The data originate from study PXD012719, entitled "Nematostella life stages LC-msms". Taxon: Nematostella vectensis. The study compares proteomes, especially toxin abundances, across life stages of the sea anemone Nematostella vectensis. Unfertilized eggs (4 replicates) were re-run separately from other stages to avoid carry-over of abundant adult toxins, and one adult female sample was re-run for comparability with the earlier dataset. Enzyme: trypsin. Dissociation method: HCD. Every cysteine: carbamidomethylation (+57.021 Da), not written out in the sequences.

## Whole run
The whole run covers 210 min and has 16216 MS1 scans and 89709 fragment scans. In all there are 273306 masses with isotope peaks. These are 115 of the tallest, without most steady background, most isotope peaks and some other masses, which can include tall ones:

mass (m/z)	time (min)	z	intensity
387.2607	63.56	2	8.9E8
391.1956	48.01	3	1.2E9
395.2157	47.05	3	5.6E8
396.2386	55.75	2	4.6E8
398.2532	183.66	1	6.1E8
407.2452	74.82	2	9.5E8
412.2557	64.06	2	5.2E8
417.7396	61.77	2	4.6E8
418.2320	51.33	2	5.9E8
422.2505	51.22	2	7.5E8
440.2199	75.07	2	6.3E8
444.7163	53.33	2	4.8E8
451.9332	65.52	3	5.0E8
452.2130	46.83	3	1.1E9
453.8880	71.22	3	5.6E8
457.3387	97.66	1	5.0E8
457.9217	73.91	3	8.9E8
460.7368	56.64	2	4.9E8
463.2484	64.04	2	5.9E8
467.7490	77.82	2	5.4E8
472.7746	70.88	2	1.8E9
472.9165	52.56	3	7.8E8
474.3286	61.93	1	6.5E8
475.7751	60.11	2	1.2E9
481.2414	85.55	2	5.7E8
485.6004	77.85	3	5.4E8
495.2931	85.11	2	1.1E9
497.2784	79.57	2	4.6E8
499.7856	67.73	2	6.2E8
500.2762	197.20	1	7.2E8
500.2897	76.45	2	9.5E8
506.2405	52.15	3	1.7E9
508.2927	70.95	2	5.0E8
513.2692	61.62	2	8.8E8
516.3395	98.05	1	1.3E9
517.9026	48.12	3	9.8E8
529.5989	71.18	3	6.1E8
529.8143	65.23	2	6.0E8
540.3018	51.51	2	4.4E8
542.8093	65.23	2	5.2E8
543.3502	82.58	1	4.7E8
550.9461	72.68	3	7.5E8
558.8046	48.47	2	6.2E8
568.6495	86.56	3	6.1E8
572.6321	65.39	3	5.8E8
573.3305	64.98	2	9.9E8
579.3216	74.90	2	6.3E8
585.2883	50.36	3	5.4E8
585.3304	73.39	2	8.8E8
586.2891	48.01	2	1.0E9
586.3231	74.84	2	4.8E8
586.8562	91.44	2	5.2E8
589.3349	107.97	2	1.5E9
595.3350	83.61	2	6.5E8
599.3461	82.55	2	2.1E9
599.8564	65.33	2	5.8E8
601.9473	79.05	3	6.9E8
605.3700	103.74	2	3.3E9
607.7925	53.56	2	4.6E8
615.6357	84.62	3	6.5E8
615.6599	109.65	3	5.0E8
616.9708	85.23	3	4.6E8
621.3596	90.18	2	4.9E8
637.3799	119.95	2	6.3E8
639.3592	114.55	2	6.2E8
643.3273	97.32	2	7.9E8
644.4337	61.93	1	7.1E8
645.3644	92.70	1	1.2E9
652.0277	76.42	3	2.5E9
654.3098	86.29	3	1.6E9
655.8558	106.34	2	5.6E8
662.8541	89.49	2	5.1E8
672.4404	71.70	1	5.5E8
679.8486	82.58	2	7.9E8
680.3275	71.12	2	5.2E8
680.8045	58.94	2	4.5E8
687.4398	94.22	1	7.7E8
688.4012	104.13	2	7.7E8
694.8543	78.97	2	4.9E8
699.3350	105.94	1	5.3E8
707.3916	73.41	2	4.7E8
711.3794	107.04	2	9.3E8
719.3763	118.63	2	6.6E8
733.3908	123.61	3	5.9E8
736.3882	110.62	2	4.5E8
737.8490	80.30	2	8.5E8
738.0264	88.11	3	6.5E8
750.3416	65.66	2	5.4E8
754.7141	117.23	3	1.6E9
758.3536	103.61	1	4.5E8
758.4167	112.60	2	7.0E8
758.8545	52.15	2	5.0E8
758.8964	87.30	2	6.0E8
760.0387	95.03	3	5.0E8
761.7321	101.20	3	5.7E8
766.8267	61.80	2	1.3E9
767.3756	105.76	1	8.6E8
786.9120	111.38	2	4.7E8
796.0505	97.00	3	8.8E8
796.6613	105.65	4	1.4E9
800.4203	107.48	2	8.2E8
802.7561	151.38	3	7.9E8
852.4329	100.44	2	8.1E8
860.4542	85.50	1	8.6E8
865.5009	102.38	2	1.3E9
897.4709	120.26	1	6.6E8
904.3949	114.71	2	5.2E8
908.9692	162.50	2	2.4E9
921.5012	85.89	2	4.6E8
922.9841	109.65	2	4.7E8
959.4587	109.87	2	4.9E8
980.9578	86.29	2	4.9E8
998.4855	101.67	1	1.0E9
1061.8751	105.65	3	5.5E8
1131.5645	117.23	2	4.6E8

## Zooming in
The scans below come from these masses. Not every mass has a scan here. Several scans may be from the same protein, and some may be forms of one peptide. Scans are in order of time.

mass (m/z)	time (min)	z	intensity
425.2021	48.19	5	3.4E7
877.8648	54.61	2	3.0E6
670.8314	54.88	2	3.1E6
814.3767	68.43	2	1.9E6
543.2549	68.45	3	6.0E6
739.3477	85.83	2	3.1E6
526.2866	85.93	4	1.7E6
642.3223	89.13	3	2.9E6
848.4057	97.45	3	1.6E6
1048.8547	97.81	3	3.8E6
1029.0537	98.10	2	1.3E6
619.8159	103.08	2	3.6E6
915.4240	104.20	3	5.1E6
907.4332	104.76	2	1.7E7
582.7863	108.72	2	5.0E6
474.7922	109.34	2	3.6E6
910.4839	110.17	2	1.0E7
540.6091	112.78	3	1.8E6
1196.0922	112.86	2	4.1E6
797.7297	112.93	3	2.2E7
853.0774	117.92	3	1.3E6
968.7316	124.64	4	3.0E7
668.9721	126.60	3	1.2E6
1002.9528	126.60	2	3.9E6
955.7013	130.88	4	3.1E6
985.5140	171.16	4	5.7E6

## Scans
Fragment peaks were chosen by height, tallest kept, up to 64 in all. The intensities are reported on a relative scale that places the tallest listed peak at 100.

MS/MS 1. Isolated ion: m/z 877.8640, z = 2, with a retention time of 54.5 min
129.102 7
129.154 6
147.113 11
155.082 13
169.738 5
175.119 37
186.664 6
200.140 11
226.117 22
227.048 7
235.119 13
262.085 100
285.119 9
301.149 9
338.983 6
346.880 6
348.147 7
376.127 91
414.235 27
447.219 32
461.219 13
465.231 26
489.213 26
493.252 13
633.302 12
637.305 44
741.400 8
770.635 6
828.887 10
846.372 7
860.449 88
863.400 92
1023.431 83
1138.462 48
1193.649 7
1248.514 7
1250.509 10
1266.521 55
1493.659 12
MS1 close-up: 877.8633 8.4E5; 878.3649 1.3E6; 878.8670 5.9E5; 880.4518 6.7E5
Matches:
#1 TCNIQDCPEGSGNFR - 0.99
Protein: PLAC domain-containing protein (NEMVEDRAFT_v1g99266, A7RZX8)
Peak annotations: 175.12 (y1+), 262.09 (b2+), 376.13 (b3+), 461.22 (a4+), 489.21 (b4+), 493.25 (y4+), 637.31 (y6+), 846.37 (y8-NH3+), 863.40 (y8+), 1023.43 (y9+), 1138.46 (y10+), 1248.51 (y11-H2O+), 1266.52 (y11+), 1493.66 (y13+)

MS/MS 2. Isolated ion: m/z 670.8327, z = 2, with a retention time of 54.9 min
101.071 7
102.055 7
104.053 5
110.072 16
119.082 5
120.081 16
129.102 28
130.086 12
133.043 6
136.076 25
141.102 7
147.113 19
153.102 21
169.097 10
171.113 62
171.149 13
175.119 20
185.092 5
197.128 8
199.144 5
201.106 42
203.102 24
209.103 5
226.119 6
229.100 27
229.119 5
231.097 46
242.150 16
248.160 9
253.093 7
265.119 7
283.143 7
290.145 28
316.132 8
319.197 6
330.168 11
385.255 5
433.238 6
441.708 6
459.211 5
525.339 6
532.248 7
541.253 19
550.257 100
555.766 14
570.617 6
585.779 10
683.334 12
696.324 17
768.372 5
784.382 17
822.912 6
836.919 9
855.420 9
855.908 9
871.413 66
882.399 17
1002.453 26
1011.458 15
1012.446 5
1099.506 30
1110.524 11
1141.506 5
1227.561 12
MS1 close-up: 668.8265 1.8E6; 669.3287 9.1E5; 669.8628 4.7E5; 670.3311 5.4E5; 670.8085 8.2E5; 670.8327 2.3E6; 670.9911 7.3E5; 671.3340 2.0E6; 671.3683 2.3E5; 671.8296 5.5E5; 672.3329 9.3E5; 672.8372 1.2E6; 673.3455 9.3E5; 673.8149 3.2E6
Matches:
#1 IGAPMSTSYNATK - 0.99
Protein: Dehydrogenase/reductase SDR family member 7 (NEMVEDRAFT_v1g99227, A7RZW0)
Peak annotations: 104.05 (immonium M), 129.10 (y1-H2O+), 130.09 (y1-NH3+), 136.08 (immonium Y), 141.10 (internal AP-CO), 147.11 (y1+), 153.10 (b2-H2O+), 169.10 (internal AP), 171.11 (b2+), 201.11 (internal PM-CO), 226.12 (internal GAP), 229.10 (internal PM), 242.15 (b3+), 248.16 (y2+), 316.13 (internal PMS), 319.20 (y3+), 433.24 (y4+), 541.25 (y10-H2O++), 550.26 (y10++), 585.78 (y11++), 683.33 (y6+), 784.38 (y7+), 871.41 (y8+), 1002.45 (y9+), 1099.51 (y10+), 1227.56 (y12+)

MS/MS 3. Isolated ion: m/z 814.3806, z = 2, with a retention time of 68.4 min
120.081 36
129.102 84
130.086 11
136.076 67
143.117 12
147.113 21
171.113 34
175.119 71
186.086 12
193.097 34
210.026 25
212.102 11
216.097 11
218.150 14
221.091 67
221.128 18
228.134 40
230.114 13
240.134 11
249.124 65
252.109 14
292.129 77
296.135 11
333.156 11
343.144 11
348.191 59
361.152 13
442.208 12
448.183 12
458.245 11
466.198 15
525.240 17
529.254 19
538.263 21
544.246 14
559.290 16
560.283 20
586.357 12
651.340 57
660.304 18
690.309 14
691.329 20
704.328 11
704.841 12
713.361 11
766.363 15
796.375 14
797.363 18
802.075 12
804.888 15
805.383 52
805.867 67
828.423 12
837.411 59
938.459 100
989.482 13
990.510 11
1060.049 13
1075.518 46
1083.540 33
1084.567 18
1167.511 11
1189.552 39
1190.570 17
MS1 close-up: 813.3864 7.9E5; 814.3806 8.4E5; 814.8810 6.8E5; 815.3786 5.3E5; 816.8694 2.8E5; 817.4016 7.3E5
Matches:
#1 GYAFNHTADFETVR - 0.99
Protein: Uncharacterized protein (NEMVEDRAFT_v1g186733, A7S7W1)
Peak annotations: 120.08 (immonium F), 136.08 (immonium Y), 175.12 (y1+), 193.10 (a2+), 221.09 (b2+), 252.11 (internal NH), 292.13 (b3+), 333.16 (internal AFN), 529.25 (y9-H2O++), 538.26 (y9++), 651.34 (y5+), 660.30 (y11-NH3++), 690.31 (b6+), 704.33 (y12++), 766.36 (y6+), 805.38 (prec-H2O++), 805.87 (prec-NH3++), 837.41 (y7+), 938.46 (y8+), 1075.52 (y9+), 1189.55 (y10+)

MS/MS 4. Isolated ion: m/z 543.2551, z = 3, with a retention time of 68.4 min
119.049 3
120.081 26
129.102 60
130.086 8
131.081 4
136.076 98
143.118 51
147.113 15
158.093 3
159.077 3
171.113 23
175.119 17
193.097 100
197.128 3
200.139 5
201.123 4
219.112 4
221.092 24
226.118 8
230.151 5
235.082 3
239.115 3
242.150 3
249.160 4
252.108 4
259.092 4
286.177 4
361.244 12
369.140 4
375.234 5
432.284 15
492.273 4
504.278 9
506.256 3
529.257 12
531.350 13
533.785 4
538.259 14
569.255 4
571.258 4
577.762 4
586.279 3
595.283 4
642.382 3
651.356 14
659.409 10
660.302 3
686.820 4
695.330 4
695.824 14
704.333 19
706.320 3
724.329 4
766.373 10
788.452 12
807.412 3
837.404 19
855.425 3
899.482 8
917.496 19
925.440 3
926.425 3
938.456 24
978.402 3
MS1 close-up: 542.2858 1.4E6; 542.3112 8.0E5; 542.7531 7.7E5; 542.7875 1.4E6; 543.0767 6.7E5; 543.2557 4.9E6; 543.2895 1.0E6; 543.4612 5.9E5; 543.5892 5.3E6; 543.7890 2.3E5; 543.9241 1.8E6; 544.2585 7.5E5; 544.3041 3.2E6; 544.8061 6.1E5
Same neutral mass as scan 3, at another charge and at about the same time. Shared peaks include scan 3's b2+, y1+, y6+, y7+, y8+, y9++ and y12++.
Matches:
#1 GYAFNHTADFETVR - 0.99
Protein: Uncharacterized protein (NEMVEDRAFT_v1g186733, A7S7W1)
Peak annotations: 120.08 (immonium F), 136.08 (immonium Y), 158.09 (y1-NH3+), 175.12 (y1+), 193.10 (a2+), 201.12 (internal TV), 219.11 (internal AF), 221.09 (b2+), 239.12 (internal HT), 252.11 (internal NH), 375.23 (y3+), 504.28 (y4+), 529.26 (y9-H2O++), 538.26 (y9++), 586.28 (y10-H2O++), 595.28 (y10++), 660.30 (y11-NH3++), 695.33 (y12-H2O++), 695.82 (y12-NH3++), 704.33 (y12++), 766.37 (y6+), 837.40 (y7+), 938.46 (y8+)

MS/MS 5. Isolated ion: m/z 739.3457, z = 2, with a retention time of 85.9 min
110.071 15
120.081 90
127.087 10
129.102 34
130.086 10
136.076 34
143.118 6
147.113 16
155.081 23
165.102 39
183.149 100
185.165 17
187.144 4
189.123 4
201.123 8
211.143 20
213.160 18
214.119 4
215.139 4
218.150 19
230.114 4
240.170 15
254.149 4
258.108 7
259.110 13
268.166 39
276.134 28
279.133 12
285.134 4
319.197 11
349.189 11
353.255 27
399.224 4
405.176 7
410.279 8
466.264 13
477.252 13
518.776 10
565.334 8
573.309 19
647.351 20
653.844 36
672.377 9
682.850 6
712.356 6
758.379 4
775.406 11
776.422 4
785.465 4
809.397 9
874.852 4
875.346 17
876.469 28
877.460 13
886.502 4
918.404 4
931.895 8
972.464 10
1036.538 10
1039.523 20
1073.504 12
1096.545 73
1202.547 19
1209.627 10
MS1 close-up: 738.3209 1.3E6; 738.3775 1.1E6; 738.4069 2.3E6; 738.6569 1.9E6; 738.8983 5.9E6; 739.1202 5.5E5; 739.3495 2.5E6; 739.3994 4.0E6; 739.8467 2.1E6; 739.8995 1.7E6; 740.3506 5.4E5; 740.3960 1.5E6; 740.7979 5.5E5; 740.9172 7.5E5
Matches:
#1 FQETYEDVFTAK - 0.99
Protein: Tartrate-resistant acid phosphatase type 5 (NEMVEDRAFT_v1g235218, A7SBE6)
Peak annotations: 120.08 (immonium F), 129.10 (y1-H2O+), 130.09 (y1-NH3+), 136.08 (immonium Y), 147.11 (y1+), 201.12 (y2-NH3+), 218.15 (y2+), 259.11 (b2-NH3+), 276.13 (b2+), 319.20 (y3+), 405.18 (b3+), 466.26 (y4+), 565.33 (y5+), 809.40 (y7+), 972.46 (y8+), 1073.50 (y9+), 1202.55 (y10+)
Probable second peptide in the scan: LGPIGYTQGLQMAK [z=2] - 268.17 (b3+), 349.19 (y3+), 647.35 (y6+), 775.41 (y7+), 1039.52 (y9+), 1096.55 (y10+), 1209.63 (y11+)

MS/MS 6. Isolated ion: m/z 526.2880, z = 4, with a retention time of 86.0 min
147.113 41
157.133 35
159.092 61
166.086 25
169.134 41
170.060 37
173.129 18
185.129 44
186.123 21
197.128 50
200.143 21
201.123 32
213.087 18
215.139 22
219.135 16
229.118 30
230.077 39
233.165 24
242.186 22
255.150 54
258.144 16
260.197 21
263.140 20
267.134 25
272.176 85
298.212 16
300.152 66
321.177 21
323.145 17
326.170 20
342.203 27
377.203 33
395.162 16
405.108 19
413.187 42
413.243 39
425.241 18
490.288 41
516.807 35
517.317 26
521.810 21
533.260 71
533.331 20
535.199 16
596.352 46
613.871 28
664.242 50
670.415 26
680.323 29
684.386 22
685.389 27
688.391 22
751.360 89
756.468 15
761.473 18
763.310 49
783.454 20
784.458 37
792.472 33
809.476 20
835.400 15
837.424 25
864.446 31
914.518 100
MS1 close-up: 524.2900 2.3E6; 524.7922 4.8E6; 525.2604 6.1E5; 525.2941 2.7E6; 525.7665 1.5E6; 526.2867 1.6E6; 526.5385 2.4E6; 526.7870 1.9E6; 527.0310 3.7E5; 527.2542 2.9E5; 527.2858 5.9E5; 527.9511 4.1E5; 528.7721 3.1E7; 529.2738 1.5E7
Matches:
#1 KMCDEVIALKPDLVITEK - 0.99
Protein: T-complex protein 1 subunit gamma (NEMVEDRAFT_v1g237354, A7SLL4)
Peak annotations: 147.11 (y1+), 258.14 (y2-H2O+), 298.21 (internal IAL), 326.17 (internal PDL), 342.20 (internal EVI), 377.20 (y3+), 405.11 (internal CDE), 425.24 (internal PDLV), 490.29 (y4+), 521.81 (y9++), 535.20 (b4+), 613.87 (y11++), 664.24 (b5+), 670.42 (y12++), 763.31 (b6+), 914.52 (y8+)

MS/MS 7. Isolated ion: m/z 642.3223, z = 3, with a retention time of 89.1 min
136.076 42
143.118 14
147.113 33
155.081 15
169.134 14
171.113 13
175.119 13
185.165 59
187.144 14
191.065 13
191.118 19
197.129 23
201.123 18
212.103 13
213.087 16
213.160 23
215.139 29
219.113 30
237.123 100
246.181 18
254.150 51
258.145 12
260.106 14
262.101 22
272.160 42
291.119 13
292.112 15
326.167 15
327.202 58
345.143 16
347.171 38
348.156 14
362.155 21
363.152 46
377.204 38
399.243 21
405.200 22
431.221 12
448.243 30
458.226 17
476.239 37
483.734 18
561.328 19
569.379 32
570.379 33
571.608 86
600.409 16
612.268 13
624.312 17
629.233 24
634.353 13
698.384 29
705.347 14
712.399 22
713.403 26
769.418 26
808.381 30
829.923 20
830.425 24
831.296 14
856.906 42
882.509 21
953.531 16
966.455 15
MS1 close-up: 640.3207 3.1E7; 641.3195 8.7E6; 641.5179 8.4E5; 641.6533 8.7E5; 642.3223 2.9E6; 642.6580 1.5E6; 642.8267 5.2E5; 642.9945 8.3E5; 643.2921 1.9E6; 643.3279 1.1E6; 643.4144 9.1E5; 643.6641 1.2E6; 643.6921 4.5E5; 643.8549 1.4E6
Matches:
#1 LVPGGGACEMALAHALTEK - 0.90
Protein: T-complex protein 1 subunit gamma (NEMVEDRAFT_v1g237354, A7SLL4)
Peak annotations: 147.11 (y1+), 185.17 (a2+), 212.10 (internal PGG), 213.16 (b2+), 254.15 (internal VPG), 258.15 (y2-H2O+), 272.16 (y5-H2O++), 377.20 (y3+), 561.33 (y5+), 571.61 (y17+++), 698.38 (y6+), 769.42 (y7+), 808.38 (y16++), 856.91 (y17++), 882.51 (y8+), 953.53 (y9+)

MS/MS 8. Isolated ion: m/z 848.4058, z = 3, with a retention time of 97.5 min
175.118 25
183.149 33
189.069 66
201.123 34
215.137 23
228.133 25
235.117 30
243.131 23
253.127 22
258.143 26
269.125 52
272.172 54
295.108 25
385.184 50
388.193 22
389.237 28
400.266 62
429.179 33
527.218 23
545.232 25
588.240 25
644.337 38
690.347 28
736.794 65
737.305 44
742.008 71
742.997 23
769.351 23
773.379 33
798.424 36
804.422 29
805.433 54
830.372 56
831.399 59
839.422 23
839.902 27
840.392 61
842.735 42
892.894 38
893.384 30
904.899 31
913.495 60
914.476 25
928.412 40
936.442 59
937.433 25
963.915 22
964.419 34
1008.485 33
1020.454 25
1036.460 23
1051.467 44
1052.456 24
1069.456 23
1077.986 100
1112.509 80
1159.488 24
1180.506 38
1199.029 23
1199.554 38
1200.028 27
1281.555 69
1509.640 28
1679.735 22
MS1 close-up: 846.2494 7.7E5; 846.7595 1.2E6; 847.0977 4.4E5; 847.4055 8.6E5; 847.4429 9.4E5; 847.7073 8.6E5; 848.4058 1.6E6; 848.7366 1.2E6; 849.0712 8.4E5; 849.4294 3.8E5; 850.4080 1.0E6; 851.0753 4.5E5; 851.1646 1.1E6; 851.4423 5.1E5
Matches:
#1 RPERDDWGCGQDAIQAALDLEK - 0.90
Protein: Ferritin (NEMVEDRAFT_v1g175347, A7SXI8)
Peak annotations: 258.14 (y2-H2O+), 385.18 (b6++), 389.24 (y3+), 736.79 (b12++), 769.35 (b6+), 842.74 (prec-NH3+++), 892.89 (b15++), 928.41 (b16++), 936.44 (y17-H2O++), 937.43 (b7-H2O+), 963.92 (b17++), 964.42 (b17++ M+1), 1020.45 (b18++), 1069.46 (b19-NH3++), 1077.99 (b19++), 1199.03 (b21++)

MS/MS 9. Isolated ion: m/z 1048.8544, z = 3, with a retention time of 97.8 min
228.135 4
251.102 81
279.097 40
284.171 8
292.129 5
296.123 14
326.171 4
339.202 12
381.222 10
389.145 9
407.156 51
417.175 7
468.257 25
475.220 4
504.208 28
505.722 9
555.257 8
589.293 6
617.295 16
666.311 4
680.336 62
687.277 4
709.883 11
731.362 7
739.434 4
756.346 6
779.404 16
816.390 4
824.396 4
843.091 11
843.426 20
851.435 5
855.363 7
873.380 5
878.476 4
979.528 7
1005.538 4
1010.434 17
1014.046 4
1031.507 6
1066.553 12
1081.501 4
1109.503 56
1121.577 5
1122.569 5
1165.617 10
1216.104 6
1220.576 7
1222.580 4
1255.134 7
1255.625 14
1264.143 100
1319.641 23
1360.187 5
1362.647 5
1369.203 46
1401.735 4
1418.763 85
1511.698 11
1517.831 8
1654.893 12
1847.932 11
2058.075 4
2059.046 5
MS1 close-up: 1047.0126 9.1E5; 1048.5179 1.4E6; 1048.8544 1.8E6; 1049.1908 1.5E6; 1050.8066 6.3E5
Matches:
#1 DYQPIPGMSENASVHVPGVVSTVVPDSPHK as its M+1 isotope - 0.99
Protein: Splicing factor U2AF subunit (NEMVEDRAFT_v1g228171, A7RJT7)
Peak annotations: 251.10 (a2+), 279.10 (b2+), 284.17 (y2+), 292.13 (internal YQ), 339.20 (internal QPI), 381.22 (y3+), 389.15 (b3-H2O+), 407.16 (b3+), 468.26 (y4+), 504.21 (b4+), 617.30 (b5+), 680.34 (y6+), 709.88 (y14++), 779.40 (y7+), 878.48 (y8+), 979.53 (y9+), 1066.55 (y10+), 1121.58 (y22++), 1165.62 (y11+), 1255.13 (y25-H2O++), 1255.63 (y25-NH3++), 1264.14 (y25++), 1360.19 (y27-H2O++), 1369.20 (y27++), 1401.74 (y14-NH3+), 1418.76 (y14+), 1517.83 (y15+), 1654.89 (y16+)

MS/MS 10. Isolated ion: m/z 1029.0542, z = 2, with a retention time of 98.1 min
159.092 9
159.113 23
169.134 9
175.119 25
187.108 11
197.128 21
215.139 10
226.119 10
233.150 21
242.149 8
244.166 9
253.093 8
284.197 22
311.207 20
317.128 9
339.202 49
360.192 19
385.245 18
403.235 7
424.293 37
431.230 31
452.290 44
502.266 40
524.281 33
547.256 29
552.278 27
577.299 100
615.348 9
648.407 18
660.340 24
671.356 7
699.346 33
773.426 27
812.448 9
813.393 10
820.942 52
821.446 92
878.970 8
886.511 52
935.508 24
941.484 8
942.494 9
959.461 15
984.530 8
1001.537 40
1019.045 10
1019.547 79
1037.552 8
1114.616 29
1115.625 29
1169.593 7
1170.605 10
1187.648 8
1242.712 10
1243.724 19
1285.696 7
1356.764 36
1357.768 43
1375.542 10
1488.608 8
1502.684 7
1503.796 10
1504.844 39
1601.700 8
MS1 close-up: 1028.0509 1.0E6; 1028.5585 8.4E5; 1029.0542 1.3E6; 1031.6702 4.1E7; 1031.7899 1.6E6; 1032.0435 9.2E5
Matches:
#1 SVLDHFNKIDILINNSGR as its M+2 isotope - 0.99
Protein: Dehydrogenase/reductase SDR family member 7 (NEMVEDRAFT_v1g99227, A7RZW0)
Peak annotations: 159.11 (a2+), 175.12 (y1+), 187.11 (b2+), 524.28 (a5+), 547.26 (y5+), 552.28 (b5+), 660.34 (y6+), 699.35 (b6+), 773.43 (y7+), 813.39 (b7+), 820.94 (y14++), 821.45 (y14++ M+1), 886.51 (y8+), 941.48 (b8+), 942.49 (b8+ M+1), 984.53 (y17++), 1001.54 (y9+), 1019.05 (prec-H2O++), 1019.55 (prec-NH3++), 1037.55 (b9-NH3+), 1114.62 (y10+), 1115.63 (y10+ M+1), 1169.59 (b10+), 1170.61 (b10+ M+1), 1242.71 (y11+), 1243.72 (y11+ M+1), 1356.76 (y12+), 1357.77 (y12+ M+1)

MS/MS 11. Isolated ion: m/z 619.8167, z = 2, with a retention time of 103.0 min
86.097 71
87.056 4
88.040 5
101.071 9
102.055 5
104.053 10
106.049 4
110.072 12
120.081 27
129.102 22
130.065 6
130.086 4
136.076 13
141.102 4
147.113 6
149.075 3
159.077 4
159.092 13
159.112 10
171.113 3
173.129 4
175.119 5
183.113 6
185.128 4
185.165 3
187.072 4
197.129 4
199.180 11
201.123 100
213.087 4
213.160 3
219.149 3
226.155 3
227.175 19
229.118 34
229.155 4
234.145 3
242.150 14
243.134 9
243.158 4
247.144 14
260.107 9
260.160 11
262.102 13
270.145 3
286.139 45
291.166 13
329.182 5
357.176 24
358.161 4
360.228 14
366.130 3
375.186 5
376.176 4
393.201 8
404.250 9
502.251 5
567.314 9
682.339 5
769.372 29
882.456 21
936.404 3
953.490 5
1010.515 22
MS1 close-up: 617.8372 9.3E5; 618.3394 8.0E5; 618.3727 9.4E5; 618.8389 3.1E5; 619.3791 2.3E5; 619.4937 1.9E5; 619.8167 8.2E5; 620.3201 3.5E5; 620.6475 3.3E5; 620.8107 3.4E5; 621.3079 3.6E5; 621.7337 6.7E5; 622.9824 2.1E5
Matches:
#1 DLGAISDYLGSK - 0.99
Protein: Metaxin glutathione S-transferase domain-containing protein (NEMVEDRAFT_v1g248646, A7T341)
Peak annotations: 86.10 (immonium L/I), 88.04 (a1+), 129.10 (y1-H2O+), 130.09 (y1-NH3+), 136.08 (immonium Y), 147.11 (y1+), 171.11 (internal LG), 185.13 (internal AI), 201.12 (a2+), 229.12 (b2+), 234.15 (y2+), 242.15 (internal LGA), 286.14 (b3+), 291.17 (y3+), 329.18 (a4+), 357.18 (b4+), 366.13 (internal SDY), 404.25 (y4+), 567.31 (y5+), 682.34 (y6+), 769.37 (y7+), 882.46 (y8+), 953.49 (y9+), 1010.52 (y10+)

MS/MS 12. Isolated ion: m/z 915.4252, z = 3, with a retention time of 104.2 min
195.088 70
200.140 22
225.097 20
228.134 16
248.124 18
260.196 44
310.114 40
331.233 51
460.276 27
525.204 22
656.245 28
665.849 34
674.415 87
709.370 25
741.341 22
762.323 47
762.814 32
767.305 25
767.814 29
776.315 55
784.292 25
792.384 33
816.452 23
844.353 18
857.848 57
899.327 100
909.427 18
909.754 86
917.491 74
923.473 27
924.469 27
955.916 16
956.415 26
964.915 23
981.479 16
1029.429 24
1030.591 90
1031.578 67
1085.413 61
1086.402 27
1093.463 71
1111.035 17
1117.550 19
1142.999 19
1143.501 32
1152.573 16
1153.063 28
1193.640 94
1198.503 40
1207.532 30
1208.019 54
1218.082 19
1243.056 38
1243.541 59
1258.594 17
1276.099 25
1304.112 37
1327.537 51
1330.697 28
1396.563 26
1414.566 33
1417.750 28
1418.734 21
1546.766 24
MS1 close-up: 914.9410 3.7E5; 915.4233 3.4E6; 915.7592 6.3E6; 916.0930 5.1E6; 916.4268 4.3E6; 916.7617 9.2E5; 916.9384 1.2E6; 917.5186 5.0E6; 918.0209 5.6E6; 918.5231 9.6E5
Matches:
#1 HGDSQMQDWLESHYLTEQVEAIK - 0.99
Protein: Ferritin (NEMVEDRAFT_v1g175347, A7SXI8)
Peak annotations: 195.09 (b2+), 200.14 (internal QV-CO), 225.10 (internal SH), 228.13 (internal QV), 260.20 (y2+), 310.11 (b3+), 331.23 (y3+), 460.28 (y4+), 525.20 (b5+), 656.25 (b6+), 665.85 (y11++), 709.37 (y12++), 767.31 (b13-H2O++), 767.81 (b13-NH3++), 776.32 (b13++), 816.45 (y7+), 857.85 (b14++), 899.33 (b8+), 909.43 (prec-H2O+++), 909.75 (prec-NH3+++), 917.49 (y8+), 923.47 (y15++), 955.92 (b16-H2O++), 956.42 (b16-H2O++ M+1), 964.92 (b16++), 1029.43 (b17++), 1085.41 (b9+), 1093.46 (b18++), 1143.00 (b19++), 1143.50 (b19++ M+1), 1193.64 (y10+), 1198.50 (b10+), 1207.53 (b20++), 1218.08 (y20++), 1304.11 (y22++), 1327.54 (b11+), 1330.70 (y11+), 1396.56 (b12-H2O+), 1414.57 (b12+), 1546.77 (y13+)

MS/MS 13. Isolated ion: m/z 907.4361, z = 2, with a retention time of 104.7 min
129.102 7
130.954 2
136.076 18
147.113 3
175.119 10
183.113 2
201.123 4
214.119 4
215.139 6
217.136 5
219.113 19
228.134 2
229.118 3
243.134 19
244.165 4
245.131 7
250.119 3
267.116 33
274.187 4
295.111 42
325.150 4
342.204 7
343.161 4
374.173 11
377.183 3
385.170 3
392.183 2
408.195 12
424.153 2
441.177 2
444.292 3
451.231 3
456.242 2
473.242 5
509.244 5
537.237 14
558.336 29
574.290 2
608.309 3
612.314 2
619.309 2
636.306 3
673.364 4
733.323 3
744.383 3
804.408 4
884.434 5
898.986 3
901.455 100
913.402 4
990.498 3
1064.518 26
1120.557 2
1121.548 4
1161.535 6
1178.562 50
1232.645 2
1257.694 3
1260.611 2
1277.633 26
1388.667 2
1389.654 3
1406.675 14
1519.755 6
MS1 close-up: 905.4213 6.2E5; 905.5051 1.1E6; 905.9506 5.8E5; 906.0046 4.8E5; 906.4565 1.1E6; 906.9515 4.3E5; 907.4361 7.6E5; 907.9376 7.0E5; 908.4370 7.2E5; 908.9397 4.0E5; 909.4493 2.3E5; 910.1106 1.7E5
Matches:
#1 YMLEVNYPMDNGIVR - 0.99
Protein: Uncharacterized protein (NEMVEDRAFT_v1g186733, A7S7W1)
Peak annotations: 136.08 (immonium Y), 175.12 (y1+), 201.12 (internal EV-CO), 214.12 (internal VN), 215.14 (internal LE-CO), 217.14 (internal ML-CO), 229.12 (internal EV), 243.13 (internal LE), 245.13 (internal ML), 267.12 (a2+), 274.19 (y2+), 295.11 (b2+), 325.15 (internal EVN-H2O), 342.20 (internal LEV), 343.16 (internal EVN), 374.17 (internal MLE), 377.18 (internal VNY), 408.20 (b3+), 444.29 (y4+), 451.23 (y8++), 456.24 (internal LEVN), 473.24 (internal MLEV), 509.24 (a4+), 537.24 (b4+), 558.34 (y5+), 608.31 (a5+), 636.31 (b5+), 673.36 (y6+), 733.32 (b6-NH3+), 804.41 (y7+), 884.43 (y8-NH3+), 901.46 (y8+), 913.40 (b7+), 1064.52 (y9+), 1161.54 (y10-NH3+), 1178.56 (y10+), 1260.61 (y11-NH3+), 1277.63 (y11+), 1388.67 (y12-H2O+), 1389.65 (y12-NH3+), 1406.68 (y12+), 1519.76 (y13+)

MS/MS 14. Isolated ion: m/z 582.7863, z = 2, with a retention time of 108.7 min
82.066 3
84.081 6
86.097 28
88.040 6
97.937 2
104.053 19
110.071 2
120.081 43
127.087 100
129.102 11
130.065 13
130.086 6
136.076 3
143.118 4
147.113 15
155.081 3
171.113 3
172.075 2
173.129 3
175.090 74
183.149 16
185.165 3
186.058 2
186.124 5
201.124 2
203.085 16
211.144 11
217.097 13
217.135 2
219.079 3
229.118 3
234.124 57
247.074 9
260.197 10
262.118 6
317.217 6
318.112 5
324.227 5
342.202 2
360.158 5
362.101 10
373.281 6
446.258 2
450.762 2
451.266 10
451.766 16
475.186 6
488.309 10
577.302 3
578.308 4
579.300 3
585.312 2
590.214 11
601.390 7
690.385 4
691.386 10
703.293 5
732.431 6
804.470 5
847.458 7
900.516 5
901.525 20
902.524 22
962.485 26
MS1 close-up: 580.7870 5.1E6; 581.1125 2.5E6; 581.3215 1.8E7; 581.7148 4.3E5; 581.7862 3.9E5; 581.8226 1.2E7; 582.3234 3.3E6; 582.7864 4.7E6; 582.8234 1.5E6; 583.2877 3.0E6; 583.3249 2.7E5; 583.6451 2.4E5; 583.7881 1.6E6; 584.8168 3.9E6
Matches:
#1 AMDDMIDILK - 0.99
Protein: T-complex protein 1 subunit gamma (NEMVEDRAFT_v1g237354, A7SLL4)
Peak annotations: 84.08 (immonium K-NH3), 86.10 (immonium L/I), 88.04 (immonium D), 104.05 (immonium M), 129.10 (y1-H2O+), 130.09 (y1-NH3+), 147.11 (y1+), 175.09 (a2+), 203.09 (b2+), 260.20 (y2+), 318.11 (b3+), 342.20 (internal IDI), 360.16 (internal DMI), 362.10 (internal MDD), 373.28 (y3+), 475.19 (internal DDMI), 488.31 (y4+), 601.39 (y5+), 732.43 (y6+), 847.46 (y7+), 962.49 (y8+)

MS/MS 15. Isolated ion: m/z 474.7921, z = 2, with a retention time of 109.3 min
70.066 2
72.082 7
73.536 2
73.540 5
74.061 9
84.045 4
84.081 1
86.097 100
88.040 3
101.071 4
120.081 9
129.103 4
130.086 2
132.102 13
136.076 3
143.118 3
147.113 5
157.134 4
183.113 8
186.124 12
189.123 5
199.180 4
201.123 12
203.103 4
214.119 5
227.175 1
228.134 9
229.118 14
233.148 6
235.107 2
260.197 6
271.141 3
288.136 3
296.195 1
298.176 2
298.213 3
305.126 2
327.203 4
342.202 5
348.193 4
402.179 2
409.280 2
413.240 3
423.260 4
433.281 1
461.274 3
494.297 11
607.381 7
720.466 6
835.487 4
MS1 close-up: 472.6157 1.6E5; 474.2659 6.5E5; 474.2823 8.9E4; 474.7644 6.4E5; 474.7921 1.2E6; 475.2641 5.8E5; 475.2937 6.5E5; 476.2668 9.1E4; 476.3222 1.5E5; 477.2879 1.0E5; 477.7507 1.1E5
Matches:
#1 LDLIAYLK - 0.99
Protein: Cytochrome c domain-containing protein (NEMVEDRAFT_v1g164353, A7RZ03)
Peak annotations: 84.08 (immonium K-NH3), 86.10 (immonium L/I), 88.04 (immonium D), 129.10 (y1-H2O+), 130.09 (y1-NH3+), 136.08 (immonium Y), 147.11 (y1+), 199.18 (internal LI-CO), 201.12 (a2+), 227.18 (internal LI), 229.12 (b2+), 235.11 (internal AY), 260.20 (y2+), 298.21 (internal LIA), 342.20 (b3+), 348.19 (internal IAY), 413.24 (internal DLIA), 423.26 (y3+), 461.27 (internal LIAY), 494.30 (y4+), 607.38 (y5+), 720.47 (y6+), 835.49 (y7+)

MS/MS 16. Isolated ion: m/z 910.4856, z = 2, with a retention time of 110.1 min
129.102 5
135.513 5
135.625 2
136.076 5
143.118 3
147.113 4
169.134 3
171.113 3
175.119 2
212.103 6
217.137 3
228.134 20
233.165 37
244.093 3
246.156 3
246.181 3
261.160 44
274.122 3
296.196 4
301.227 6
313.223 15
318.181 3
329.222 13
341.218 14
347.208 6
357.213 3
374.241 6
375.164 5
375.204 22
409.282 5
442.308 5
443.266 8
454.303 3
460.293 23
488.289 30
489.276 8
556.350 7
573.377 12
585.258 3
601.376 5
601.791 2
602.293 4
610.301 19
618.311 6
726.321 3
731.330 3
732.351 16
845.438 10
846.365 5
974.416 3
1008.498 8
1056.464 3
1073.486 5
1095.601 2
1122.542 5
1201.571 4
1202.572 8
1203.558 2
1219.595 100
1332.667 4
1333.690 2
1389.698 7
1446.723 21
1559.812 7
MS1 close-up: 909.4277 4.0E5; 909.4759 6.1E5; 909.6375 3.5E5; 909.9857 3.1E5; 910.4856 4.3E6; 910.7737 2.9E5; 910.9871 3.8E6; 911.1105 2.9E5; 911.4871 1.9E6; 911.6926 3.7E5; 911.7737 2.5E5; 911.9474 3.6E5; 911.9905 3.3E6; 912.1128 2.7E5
Matches:
#1 IFIGGLPNYLNEDQVK - 0.99
Protein: Splicing factor U2AF subunit (NEMVEDRAFT_v1g228171, A7RJT7)
Peak annotations: 129.10 (y1-H2O+), 136.08 (immonium Y), 143.12 (internal IG-CO), 147.11 (y1+), 171.11 (internal IG), 212.10 (internal PN), 228.13 (internal LN), 233.17 (a2+), 244.09 (internal NE), 246.18 (y2+), 261.16 (b2+), 318.18 (internal FIG), 341.22 (internal IGGL), 357.21 (y3-NH3+), 374.24 (b3+), 375.16 (internal PNY), 375.20 (internal FIGG), 460.29 (a5+), 488.29 (b5+), 573.38 (a6+), 601.38 (b6+), 601.79 (y10-NH3++), 602.29 (internal PNYLN), 610.30 (y10++), 618.31 (y5+), 732.35 (y6+), 845.44 (y7+), 1008.50 (y8+), 1122.54 (y9+), 1201.57 (y10-H2O+), 1202.57 (y10-NH3+), 1219.60 (y10+), 1332.67 (y11+), 1389.70 (y12+), 1446.72 (b13+), 1559.81 (y14+)

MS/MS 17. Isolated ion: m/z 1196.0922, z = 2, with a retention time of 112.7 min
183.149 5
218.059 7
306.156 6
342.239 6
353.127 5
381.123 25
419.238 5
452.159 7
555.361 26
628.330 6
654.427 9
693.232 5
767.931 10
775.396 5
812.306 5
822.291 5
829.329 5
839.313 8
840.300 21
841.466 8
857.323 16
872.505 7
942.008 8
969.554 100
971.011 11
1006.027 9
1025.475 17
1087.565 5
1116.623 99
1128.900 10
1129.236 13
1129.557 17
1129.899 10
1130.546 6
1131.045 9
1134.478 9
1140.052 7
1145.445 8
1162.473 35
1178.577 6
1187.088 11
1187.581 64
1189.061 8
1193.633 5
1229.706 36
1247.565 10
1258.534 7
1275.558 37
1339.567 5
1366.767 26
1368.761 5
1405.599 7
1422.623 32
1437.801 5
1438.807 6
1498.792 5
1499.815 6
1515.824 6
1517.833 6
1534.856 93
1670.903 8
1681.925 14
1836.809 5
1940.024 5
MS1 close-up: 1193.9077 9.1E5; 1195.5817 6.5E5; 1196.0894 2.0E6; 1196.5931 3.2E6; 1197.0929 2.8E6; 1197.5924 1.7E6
Matches:
#1 CGYAGSNFPAHIFPSMVGRPII - 0.99
Protein: Uncharacterized protein (NEMVEDRAFT_v1g186733, A7S7W1)
Peak annotations: 218.06 (b2+), 306.16 (internal PAH), 342.24 (y3+), 353.13 (a3+), 381.12 (b3+), 419.24 (internal PAHI), 452.16 (b4+), 555.36 (y5+), 654.43 (y6+), 693.23 (b7-NH3+), 767.93 (y14++), 829.33 (a8+), 839.31 (b8-H2O+), 840.30 (b8-NH3+), 841.47 (y15++), 857.32 (b8+), 872.51 (y8+), 942.01 (y17++), 969.55 (y9+), 1006.03 (y19++), 1025.48 (b19++), 1087.57 (y20++), 1116.62 (y10+), 1130.55 (b21++), 1131.05 (b21++ M+1), 1134.48 (a11+), 1145.45 (b11-NH3+), 1162.47 (b11+), 1187.09 (prec-H2O++), 1187.58 (prec-NH3++), 1229.71 (y11+), 1247.57 (a12+), 1258.53 (b12-NH3+), 1275.56 (b12+), 1366.77 (y12+), 1405.60 (b13-NH3+), 1422.62 (b13+), 1437.80 (y13+), 1438.81 (y13+ M+1), 1517.83 (y14-NH3+), 1534.86 (y14+), 1681.93 (y15+), 1836.81 (b17+), 1940.02 (y18+)

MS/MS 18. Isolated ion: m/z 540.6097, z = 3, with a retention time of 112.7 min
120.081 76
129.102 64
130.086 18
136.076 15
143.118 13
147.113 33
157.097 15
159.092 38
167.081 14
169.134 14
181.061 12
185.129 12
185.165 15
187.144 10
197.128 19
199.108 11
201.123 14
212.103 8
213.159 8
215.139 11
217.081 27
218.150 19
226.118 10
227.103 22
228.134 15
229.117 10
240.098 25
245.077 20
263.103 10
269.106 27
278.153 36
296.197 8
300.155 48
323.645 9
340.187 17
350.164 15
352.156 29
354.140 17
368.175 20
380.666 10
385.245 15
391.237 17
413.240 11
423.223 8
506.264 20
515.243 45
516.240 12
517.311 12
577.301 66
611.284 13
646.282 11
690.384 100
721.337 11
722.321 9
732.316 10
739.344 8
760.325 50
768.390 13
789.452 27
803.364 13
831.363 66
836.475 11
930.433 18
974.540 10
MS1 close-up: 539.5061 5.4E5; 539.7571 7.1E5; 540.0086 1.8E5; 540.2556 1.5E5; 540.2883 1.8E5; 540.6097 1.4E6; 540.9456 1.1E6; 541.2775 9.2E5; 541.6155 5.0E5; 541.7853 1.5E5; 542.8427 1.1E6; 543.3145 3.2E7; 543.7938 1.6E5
Matches:
#1 HMVFMGGAVLADIMK - 0.99
Protein: Uncharacterized protein (NEMVEDRAFT_v1g186733, A7S7W1)
Peak annotations: 120.08 (immonium F), 129.10 (y1-H2O+), 130.09 (y1-NH3+), 147.11 (y1+), 185.13 (internal LA), 185.17 (internal VL-CO), 201.12 (internal DI-CO), 213.16 (internal VL), 228.13 (internal GAV), 229.12 (internal DI), 269.11 (b2+), 278.15 (y2+), 300.16 (internal LAD), 323.65 (b5++), 350.16 (b3-H2O+), 352.16 (b6++), 368.18 (b3+), 380.67 (b7++), 391.24 (y3+), 413.24 (internal LADI), 506.26 (y4+), 515.24 (b4+), 577.30 (y5+), 646.28 (b5+), 690.38 (y6+), 760.33 (b7+), 789.45 (y7+), 803.36 (a8+), 831.36 (b8+), 930.43 (b9+), 974.54 (y10+)

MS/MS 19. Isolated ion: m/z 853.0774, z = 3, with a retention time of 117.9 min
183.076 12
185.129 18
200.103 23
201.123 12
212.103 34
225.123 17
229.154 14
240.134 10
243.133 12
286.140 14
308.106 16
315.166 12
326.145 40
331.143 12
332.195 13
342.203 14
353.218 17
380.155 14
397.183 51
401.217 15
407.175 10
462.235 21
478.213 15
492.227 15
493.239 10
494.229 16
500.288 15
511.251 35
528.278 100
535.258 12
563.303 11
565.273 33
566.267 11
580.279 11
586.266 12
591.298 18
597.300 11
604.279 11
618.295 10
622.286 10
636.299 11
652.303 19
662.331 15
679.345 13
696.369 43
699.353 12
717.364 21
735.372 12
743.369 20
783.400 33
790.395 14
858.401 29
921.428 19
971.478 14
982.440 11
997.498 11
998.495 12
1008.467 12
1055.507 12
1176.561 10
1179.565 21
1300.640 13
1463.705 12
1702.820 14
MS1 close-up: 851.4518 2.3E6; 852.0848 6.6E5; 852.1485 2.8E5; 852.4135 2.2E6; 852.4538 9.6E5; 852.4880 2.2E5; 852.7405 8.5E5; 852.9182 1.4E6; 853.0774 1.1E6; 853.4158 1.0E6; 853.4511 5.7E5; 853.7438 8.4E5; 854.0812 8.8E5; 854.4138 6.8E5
Matches:
#1 AQTFATTDEKYSELIDYLYER as its M+1 isotope - 0.90
Protein: MIF4G domain-containing protein (NEMVEDRAFT_v1g242776, A7S4D1)
Peak annotations: 183.08 (b2-NH3+), 200.10 (b2+), 743.37 (y5+), 858.40 (y6+), 971.48 (y7+), 1300.64 (y10+), 1463.71 (y11+), 1702.82 (y13-H2O+)

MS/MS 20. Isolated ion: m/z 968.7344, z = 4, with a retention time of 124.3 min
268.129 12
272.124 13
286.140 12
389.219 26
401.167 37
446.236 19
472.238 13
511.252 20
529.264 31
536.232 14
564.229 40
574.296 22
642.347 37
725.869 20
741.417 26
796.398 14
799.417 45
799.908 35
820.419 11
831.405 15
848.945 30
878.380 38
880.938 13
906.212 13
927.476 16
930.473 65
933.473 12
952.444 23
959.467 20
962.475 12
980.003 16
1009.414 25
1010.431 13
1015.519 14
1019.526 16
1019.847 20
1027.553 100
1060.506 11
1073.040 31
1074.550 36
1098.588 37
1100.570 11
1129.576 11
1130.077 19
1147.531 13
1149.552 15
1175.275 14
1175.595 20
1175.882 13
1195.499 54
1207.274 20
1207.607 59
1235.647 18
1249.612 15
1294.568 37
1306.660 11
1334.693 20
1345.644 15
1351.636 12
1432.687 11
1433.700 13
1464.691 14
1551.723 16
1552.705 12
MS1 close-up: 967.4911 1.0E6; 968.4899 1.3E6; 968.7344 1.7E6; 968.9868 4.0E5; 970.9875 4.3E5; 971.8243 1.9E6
Matches:
#1 VGDIEVKDLMVGDEASQLRYMLEVNYPMDNGIVR as its M+3 isotope - 0.35
#2 none of these - 0.65
Protein: Uncharacterized protein (NEMVEDRAFT_v1g186733, A7S7W1), if the peptide is right
Peak annotations: 272.12 (b3+), 741.42 (b7+), 1019.53 (b19-H2O++), 1100.57 (b10+), 1175.60 (b21++), 1249.61 (y21++)

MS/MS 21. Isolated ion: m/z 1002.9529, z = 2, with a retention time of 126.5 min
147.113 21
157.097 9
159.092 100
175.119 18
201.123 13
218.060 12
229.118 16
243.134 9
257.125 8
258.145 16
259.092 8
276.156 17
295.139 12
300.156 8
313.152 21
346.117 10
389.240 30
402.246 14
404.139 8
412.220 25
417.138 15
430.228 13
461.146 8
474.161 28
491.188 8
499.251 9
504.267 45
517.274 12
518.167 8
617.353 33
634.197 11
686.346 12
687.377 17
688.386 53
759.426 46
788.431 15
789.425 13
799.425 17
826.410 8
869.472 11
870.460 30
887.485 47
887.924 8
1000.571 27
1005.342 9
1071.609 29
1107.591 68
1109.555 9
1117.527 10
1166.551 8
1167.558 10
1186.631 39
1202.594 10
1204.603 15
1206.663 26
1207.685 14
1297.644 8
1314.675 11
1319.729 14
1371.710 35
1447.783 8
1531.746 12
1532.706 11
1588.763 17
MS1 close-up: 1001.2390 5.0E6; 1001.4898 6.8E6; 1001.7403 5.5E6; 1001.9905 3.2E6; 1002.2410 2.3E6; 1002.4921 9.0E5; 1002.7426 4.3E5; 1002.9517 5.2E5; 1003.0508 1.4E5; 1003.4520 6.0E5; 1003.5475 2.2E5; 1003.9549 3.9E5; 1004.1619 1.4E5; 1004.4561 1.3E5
Matches:
#1 DDWGCGQDAIQAALDLEK - 0.99
Protein: Ferritin (NEMVEDRAFT_v1g175347, A7SXI8)
Peak annotations: 147.11 (y1+), 159.09 (immonium W), 201.12 (internal LD-CO), 218.06 (internal GC), 229.12 (internal LD), 243.13 (internal LE), 258.15 (y2-H2O+), 276.16 (y2+), 300.16 (internal DAI), 346.12 (internal CGQ), 389.24 (y3+), 404.14 (internal WGC), 417.14 (b3+), 461.15 (internal CGQD), 474.16 (b4+), 504.27 (y4+), 617.35 (y5+), 634.20 (b5+), 688.39 (y6+), 759.43 (y7+), 869.47 (y8-H2O+), 870.46 (y8-NH3+), 887.49 (y8+), 887.92 (y16++), 1000.57 (y9+), 1005.34 (b9+), 1071.61 (y10+), 1186.63 (y11+), 1314.68 (y12+), 1371.71 (y13+), 1531.75 (y14+), 1588.76 (y15+)

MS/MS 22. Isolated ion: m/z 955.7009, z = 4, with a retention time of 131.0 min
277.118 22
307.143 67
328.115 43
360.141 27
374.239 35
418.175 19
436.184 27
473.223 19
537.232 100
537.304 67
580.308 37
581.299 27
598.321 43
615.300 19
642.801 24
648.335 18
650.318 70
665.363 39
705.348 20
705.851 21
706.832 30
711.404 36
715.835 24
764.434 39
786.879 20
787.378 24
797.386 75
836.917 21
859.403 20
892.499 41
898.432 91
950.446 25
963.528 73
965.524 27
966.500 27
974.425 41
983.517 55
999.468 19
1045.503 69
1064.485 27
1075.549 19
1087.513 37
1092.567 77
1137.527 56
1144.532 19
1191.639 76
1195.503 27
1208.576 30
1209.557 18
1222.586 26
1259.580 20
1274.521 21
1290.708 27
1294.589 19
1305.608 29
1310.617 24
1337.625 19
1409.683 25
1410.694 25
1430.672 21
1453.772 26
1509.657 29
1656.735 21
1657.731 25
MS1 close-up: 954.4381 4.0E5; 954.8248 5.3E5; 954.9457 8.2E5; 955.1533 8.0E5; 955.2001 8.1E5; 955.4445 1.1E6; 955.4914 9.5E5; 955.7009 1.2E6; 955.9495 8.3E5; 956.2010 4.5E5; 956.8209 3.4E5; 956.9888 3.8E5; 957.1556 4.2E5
Matches:
#1 TEELKEEDIGTGAGLFEVNKFGDEYFTFITECK as its M+3 isotope - 0.95
Protein: a variant or close relative of T-complex protein 1 subunit gamma (NEMVEDRAFT_v1g237354, A7SLL4)
Peak annotations: 277.12 (internal FE), 307.14 (y2+), 360.14 (b3+), 418.18 (y3-H2O+), 436.18 (y3+), 473.22 (b4+), 537.23 (y4+), 642.80 (b12-H2O++), 650.32 (y5+), 706.83 (b14-H2O++), 715.84 (b14++), 797.39 (y6+), 836.92 (b16-H2O++), 859.40 (b7+), 898.43 (y7+), 950.45 (prec-H2O++++), 974.43 (b8+), 999.47 (y16++), 1045.50 (y8+), 1087.51 (b9+), 1137.53 (y18++), 1144.53 (b10+), 1208.58 (y9+), 1222.59 (y20++), 1430.67 (b14+), 1509.66 (y12+), 1656.74 (y13+), 1657.73 (y13+ M+1)

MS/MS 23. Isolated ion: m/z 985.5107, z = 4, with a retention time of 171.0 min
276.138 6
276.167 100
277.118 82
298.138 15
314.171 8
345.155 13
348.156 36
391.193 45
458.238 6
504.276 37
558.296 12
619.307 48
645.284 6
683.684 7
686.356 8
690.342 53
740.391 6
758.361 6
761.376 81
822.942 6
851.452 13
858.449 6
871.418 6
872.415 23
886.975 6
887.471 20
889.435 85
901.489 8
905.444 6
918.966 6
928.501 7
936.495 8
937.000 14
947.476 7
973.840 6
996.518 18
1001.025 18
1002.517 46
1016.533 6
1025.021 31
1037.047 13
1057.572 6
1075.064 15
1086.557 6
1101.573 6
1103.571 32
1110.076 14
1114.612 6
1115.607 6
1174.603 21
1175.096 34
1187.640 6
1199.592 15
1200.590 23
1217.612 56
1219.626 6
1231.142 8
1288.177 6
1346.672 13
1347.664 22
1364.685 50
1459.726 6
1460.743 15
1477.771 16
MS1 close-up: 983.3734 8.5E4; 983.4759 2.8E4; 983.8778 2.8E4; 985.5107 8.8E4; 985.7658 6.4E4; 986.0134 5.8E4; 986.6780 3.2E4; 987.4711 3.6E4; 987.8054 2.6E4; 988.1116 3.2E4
Matches:
#1 FEAPEALFQPHLINVEGVGVAELLFNTIQAADIDTR as its M+1 isotope - 0.55
#2 FEAPEALFQPHLIN[+0.9840]VEGVGVAELLFNTIQAADIDTR - 0.20
#3 FEAPEALFQ[+0.9840]PHLINVEGVGVAELLFNTIQAADIDTR - 0.10
#4 none of these - 0.15
Protein: Uncharacterized protein (NEMVEDRAFT_v1g186733, A7S7W1)
Peak annotations, taking the likeliest candidate: 276.17 (y2+), 277.12 (b2+), 298.14 (internal EAP), 314.17 (internal EAL), 348.16 (b3+), 391.19 (y3+), 504.28 (y4+), 558.30 (internal PEALF), 619.31 (y5+), 645.28 (b6+), 690.34 (y6+), 758.36 (b7+), 761.38 (y7+), 851.45 (y15-H2O++), 871.42 (y8-H2O+), 872.42 (y8-NH3+), 886.98 (y16-H2O++), 887.47 (y16-NH3++), 889.44 (y8+), 905.44 (b8+), 936.50 (y17-H2O++), 937.00 (y17-NH3++), 996.52 (b18++), 1002.52 (y9+), 1025.02 (b19++), 1086.56 (y10-NH3+), 1101.57 (b21-NH3++), 1103.57 (y10+), 1110.08 (b21++), 1174.60 (b22++), 1175.10 (b22++ M+1), 1199.59 (y11-H2O+), 1200.59 (y11-NH3+), 1217.61 (y11+), 1231.14 (b23++), 1346.67 (y12-H2O+), 1347.66 (y12-NH3+), 1364.69 (y12+), 1460.74 (y13-NH3+), 1477.77 (y13+)

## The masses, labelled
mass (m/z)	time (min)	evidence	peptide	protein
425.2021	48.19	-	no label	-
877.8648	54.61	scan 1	TCNIQDCPEGSGNFR	PLAC domain-containing protein (A7RZX8)
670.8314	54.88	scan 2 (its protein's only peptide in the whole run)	IGAPMSTSYNATK	Dehydrogenase/reductase SDR family member 7 (A7RZW0) (rests on one peptide)
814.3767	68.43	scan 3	GYAFNHTADFETVR	Uncharacterized protein (A7S7W1)
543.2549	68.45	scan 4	GYAFNHTADFETVR	Uncharacterized protein (A7S7W1)
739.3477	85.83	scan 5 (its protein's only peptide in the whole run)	FQETYEDVFTAK	Tartrate-resistant acid phosphatase type 5 (A7SBE6) (rests on one peptide)
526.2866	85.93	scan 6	KMCDEVIALKPDLVITEK	T-complex protein 1 subunit gamma (A7SLL4)
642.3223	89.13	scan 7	LVPGGGACEMALAHALTEK	T-complex protein 1 subunit gamma (A7SLL4)
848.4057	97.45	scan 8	RPERDDWGCGQDAIQAALDLEK	Ferritin (A7SXI8)
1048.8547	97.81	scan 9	DYQPIPGMSENASVHVPGVVSTVVPDSPHK as its M+1 isotope	Splicing factor U2AF subunit (A7RJT7)
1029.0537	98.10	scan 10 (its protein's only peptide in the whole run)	SVLDHFNKIDILINNSGR as its M+2 isotope	Dehydrogenase/reductase SDR family member 7 (A7RZW0) (rests on one peptide)
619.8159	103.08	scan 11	DLGAISDYLGSK	Metaxin glutathione S-transferase domain-containing protein (A7T341)
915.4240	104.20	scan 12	HGDSQMQDWLESHYLTEQVEAIK	Ferritin (A7SXI8)
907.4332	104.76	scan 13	YMLEVNYPMDNGIVR	Uncharacterized protein (A7S7W1)
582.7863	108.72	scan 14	AMDDMIDILK	T-complex protein 1 subunit gamma (A7SLL4)
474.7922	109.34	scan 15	LDLIAYLK	Cytochrome c domain-containing protein (A7RZ03)
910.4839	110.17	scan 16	IFIGGLPNYLNEDQVK	Splicing factor U2AF subunit (A7RJT7)
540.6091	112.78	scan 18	HMVFMGGAVLADIMK	Uncharacterized protein (A7S7W1)
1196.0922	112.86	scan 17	CGYAGSNFPAHIFPSMVGRPII	Uncharacterized protein (A7S7W1)
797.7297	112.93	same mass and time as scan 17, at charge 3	CGYAGSNFPAHIFPSMVGRPII	Uncharacterized protein (A7S7W1)
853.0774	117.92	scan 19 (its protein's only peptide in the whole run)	AQTFATTDEKYSELIDYLYER as its M+1 isotope	MIF4G domain-containing protein (A7S4D1) (rests on one peptide)
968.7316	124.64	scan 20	VGDIEVKDLMVGDEASQLRYMLEVNYPMDNGIVR as its M+3 isotope (only a guess)	Uncharacterized protein (A7S7W1), if the peptide is right
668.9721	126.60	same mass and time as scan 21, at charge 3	DDWGCGQDAIQAALDLEK	Ferritin (A7SXI8)
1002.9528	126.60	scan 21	DDWGCGQDAIQAALDLEK	Ferritin (A7SXI8)
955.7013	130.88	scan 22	TEELKEEDIGTGAGLFEVNKFGDEYFTFITECK as its M+3 isotope	a variant or close relative of T-complex protein 1 subunit gamma (A7SLL4)
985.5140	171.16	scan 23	FEAPEALFQPHLINVEGVGVAELLFNTIQAADIDTR as its M+1 isotope (modification uncertain)	Uncharacterized protein (A7S7W1)

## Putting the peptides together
- Scans 2 and 10: 2 peptides of Dehydrogenase/reductase SDR family member 7 (NEMVEDRAFT_v1g99227, A7RZW0). These scans cover residues 117-134 and 189-201 of its 300 residues.
- Scans 3, 4, 13, 17, 18 and 23: 5 peptides of Uncharacterized protein (NEMVEDRAFT_v1g186733, A7S7W1). These scans cover residues 20-41, 66-80, 201-214, 259-294 and 352-366 of its 394 residues. Scan 20 may belong here too.
- Scans 6, 7, 14 and 22: 4 peptides of T-complex protein 1 subunit gamma (NEMVEDRAFT_v1g237354, A7SLL4) or of its close relatives.
- Scans 8, 12 and 21: 3 peptides of Ferritin (NEMVEDRAFT_v1g175347, A7SXI8). These scans cover residues 85-106 and 122-144 of its 172 residues.
- Scans 9 and 16: 2 peptides of Splicing factor U2AF subunit (NEMVEDRAFT_v1g228171, A7RJT7). These scans cover residues 88-133 of its 332 residues.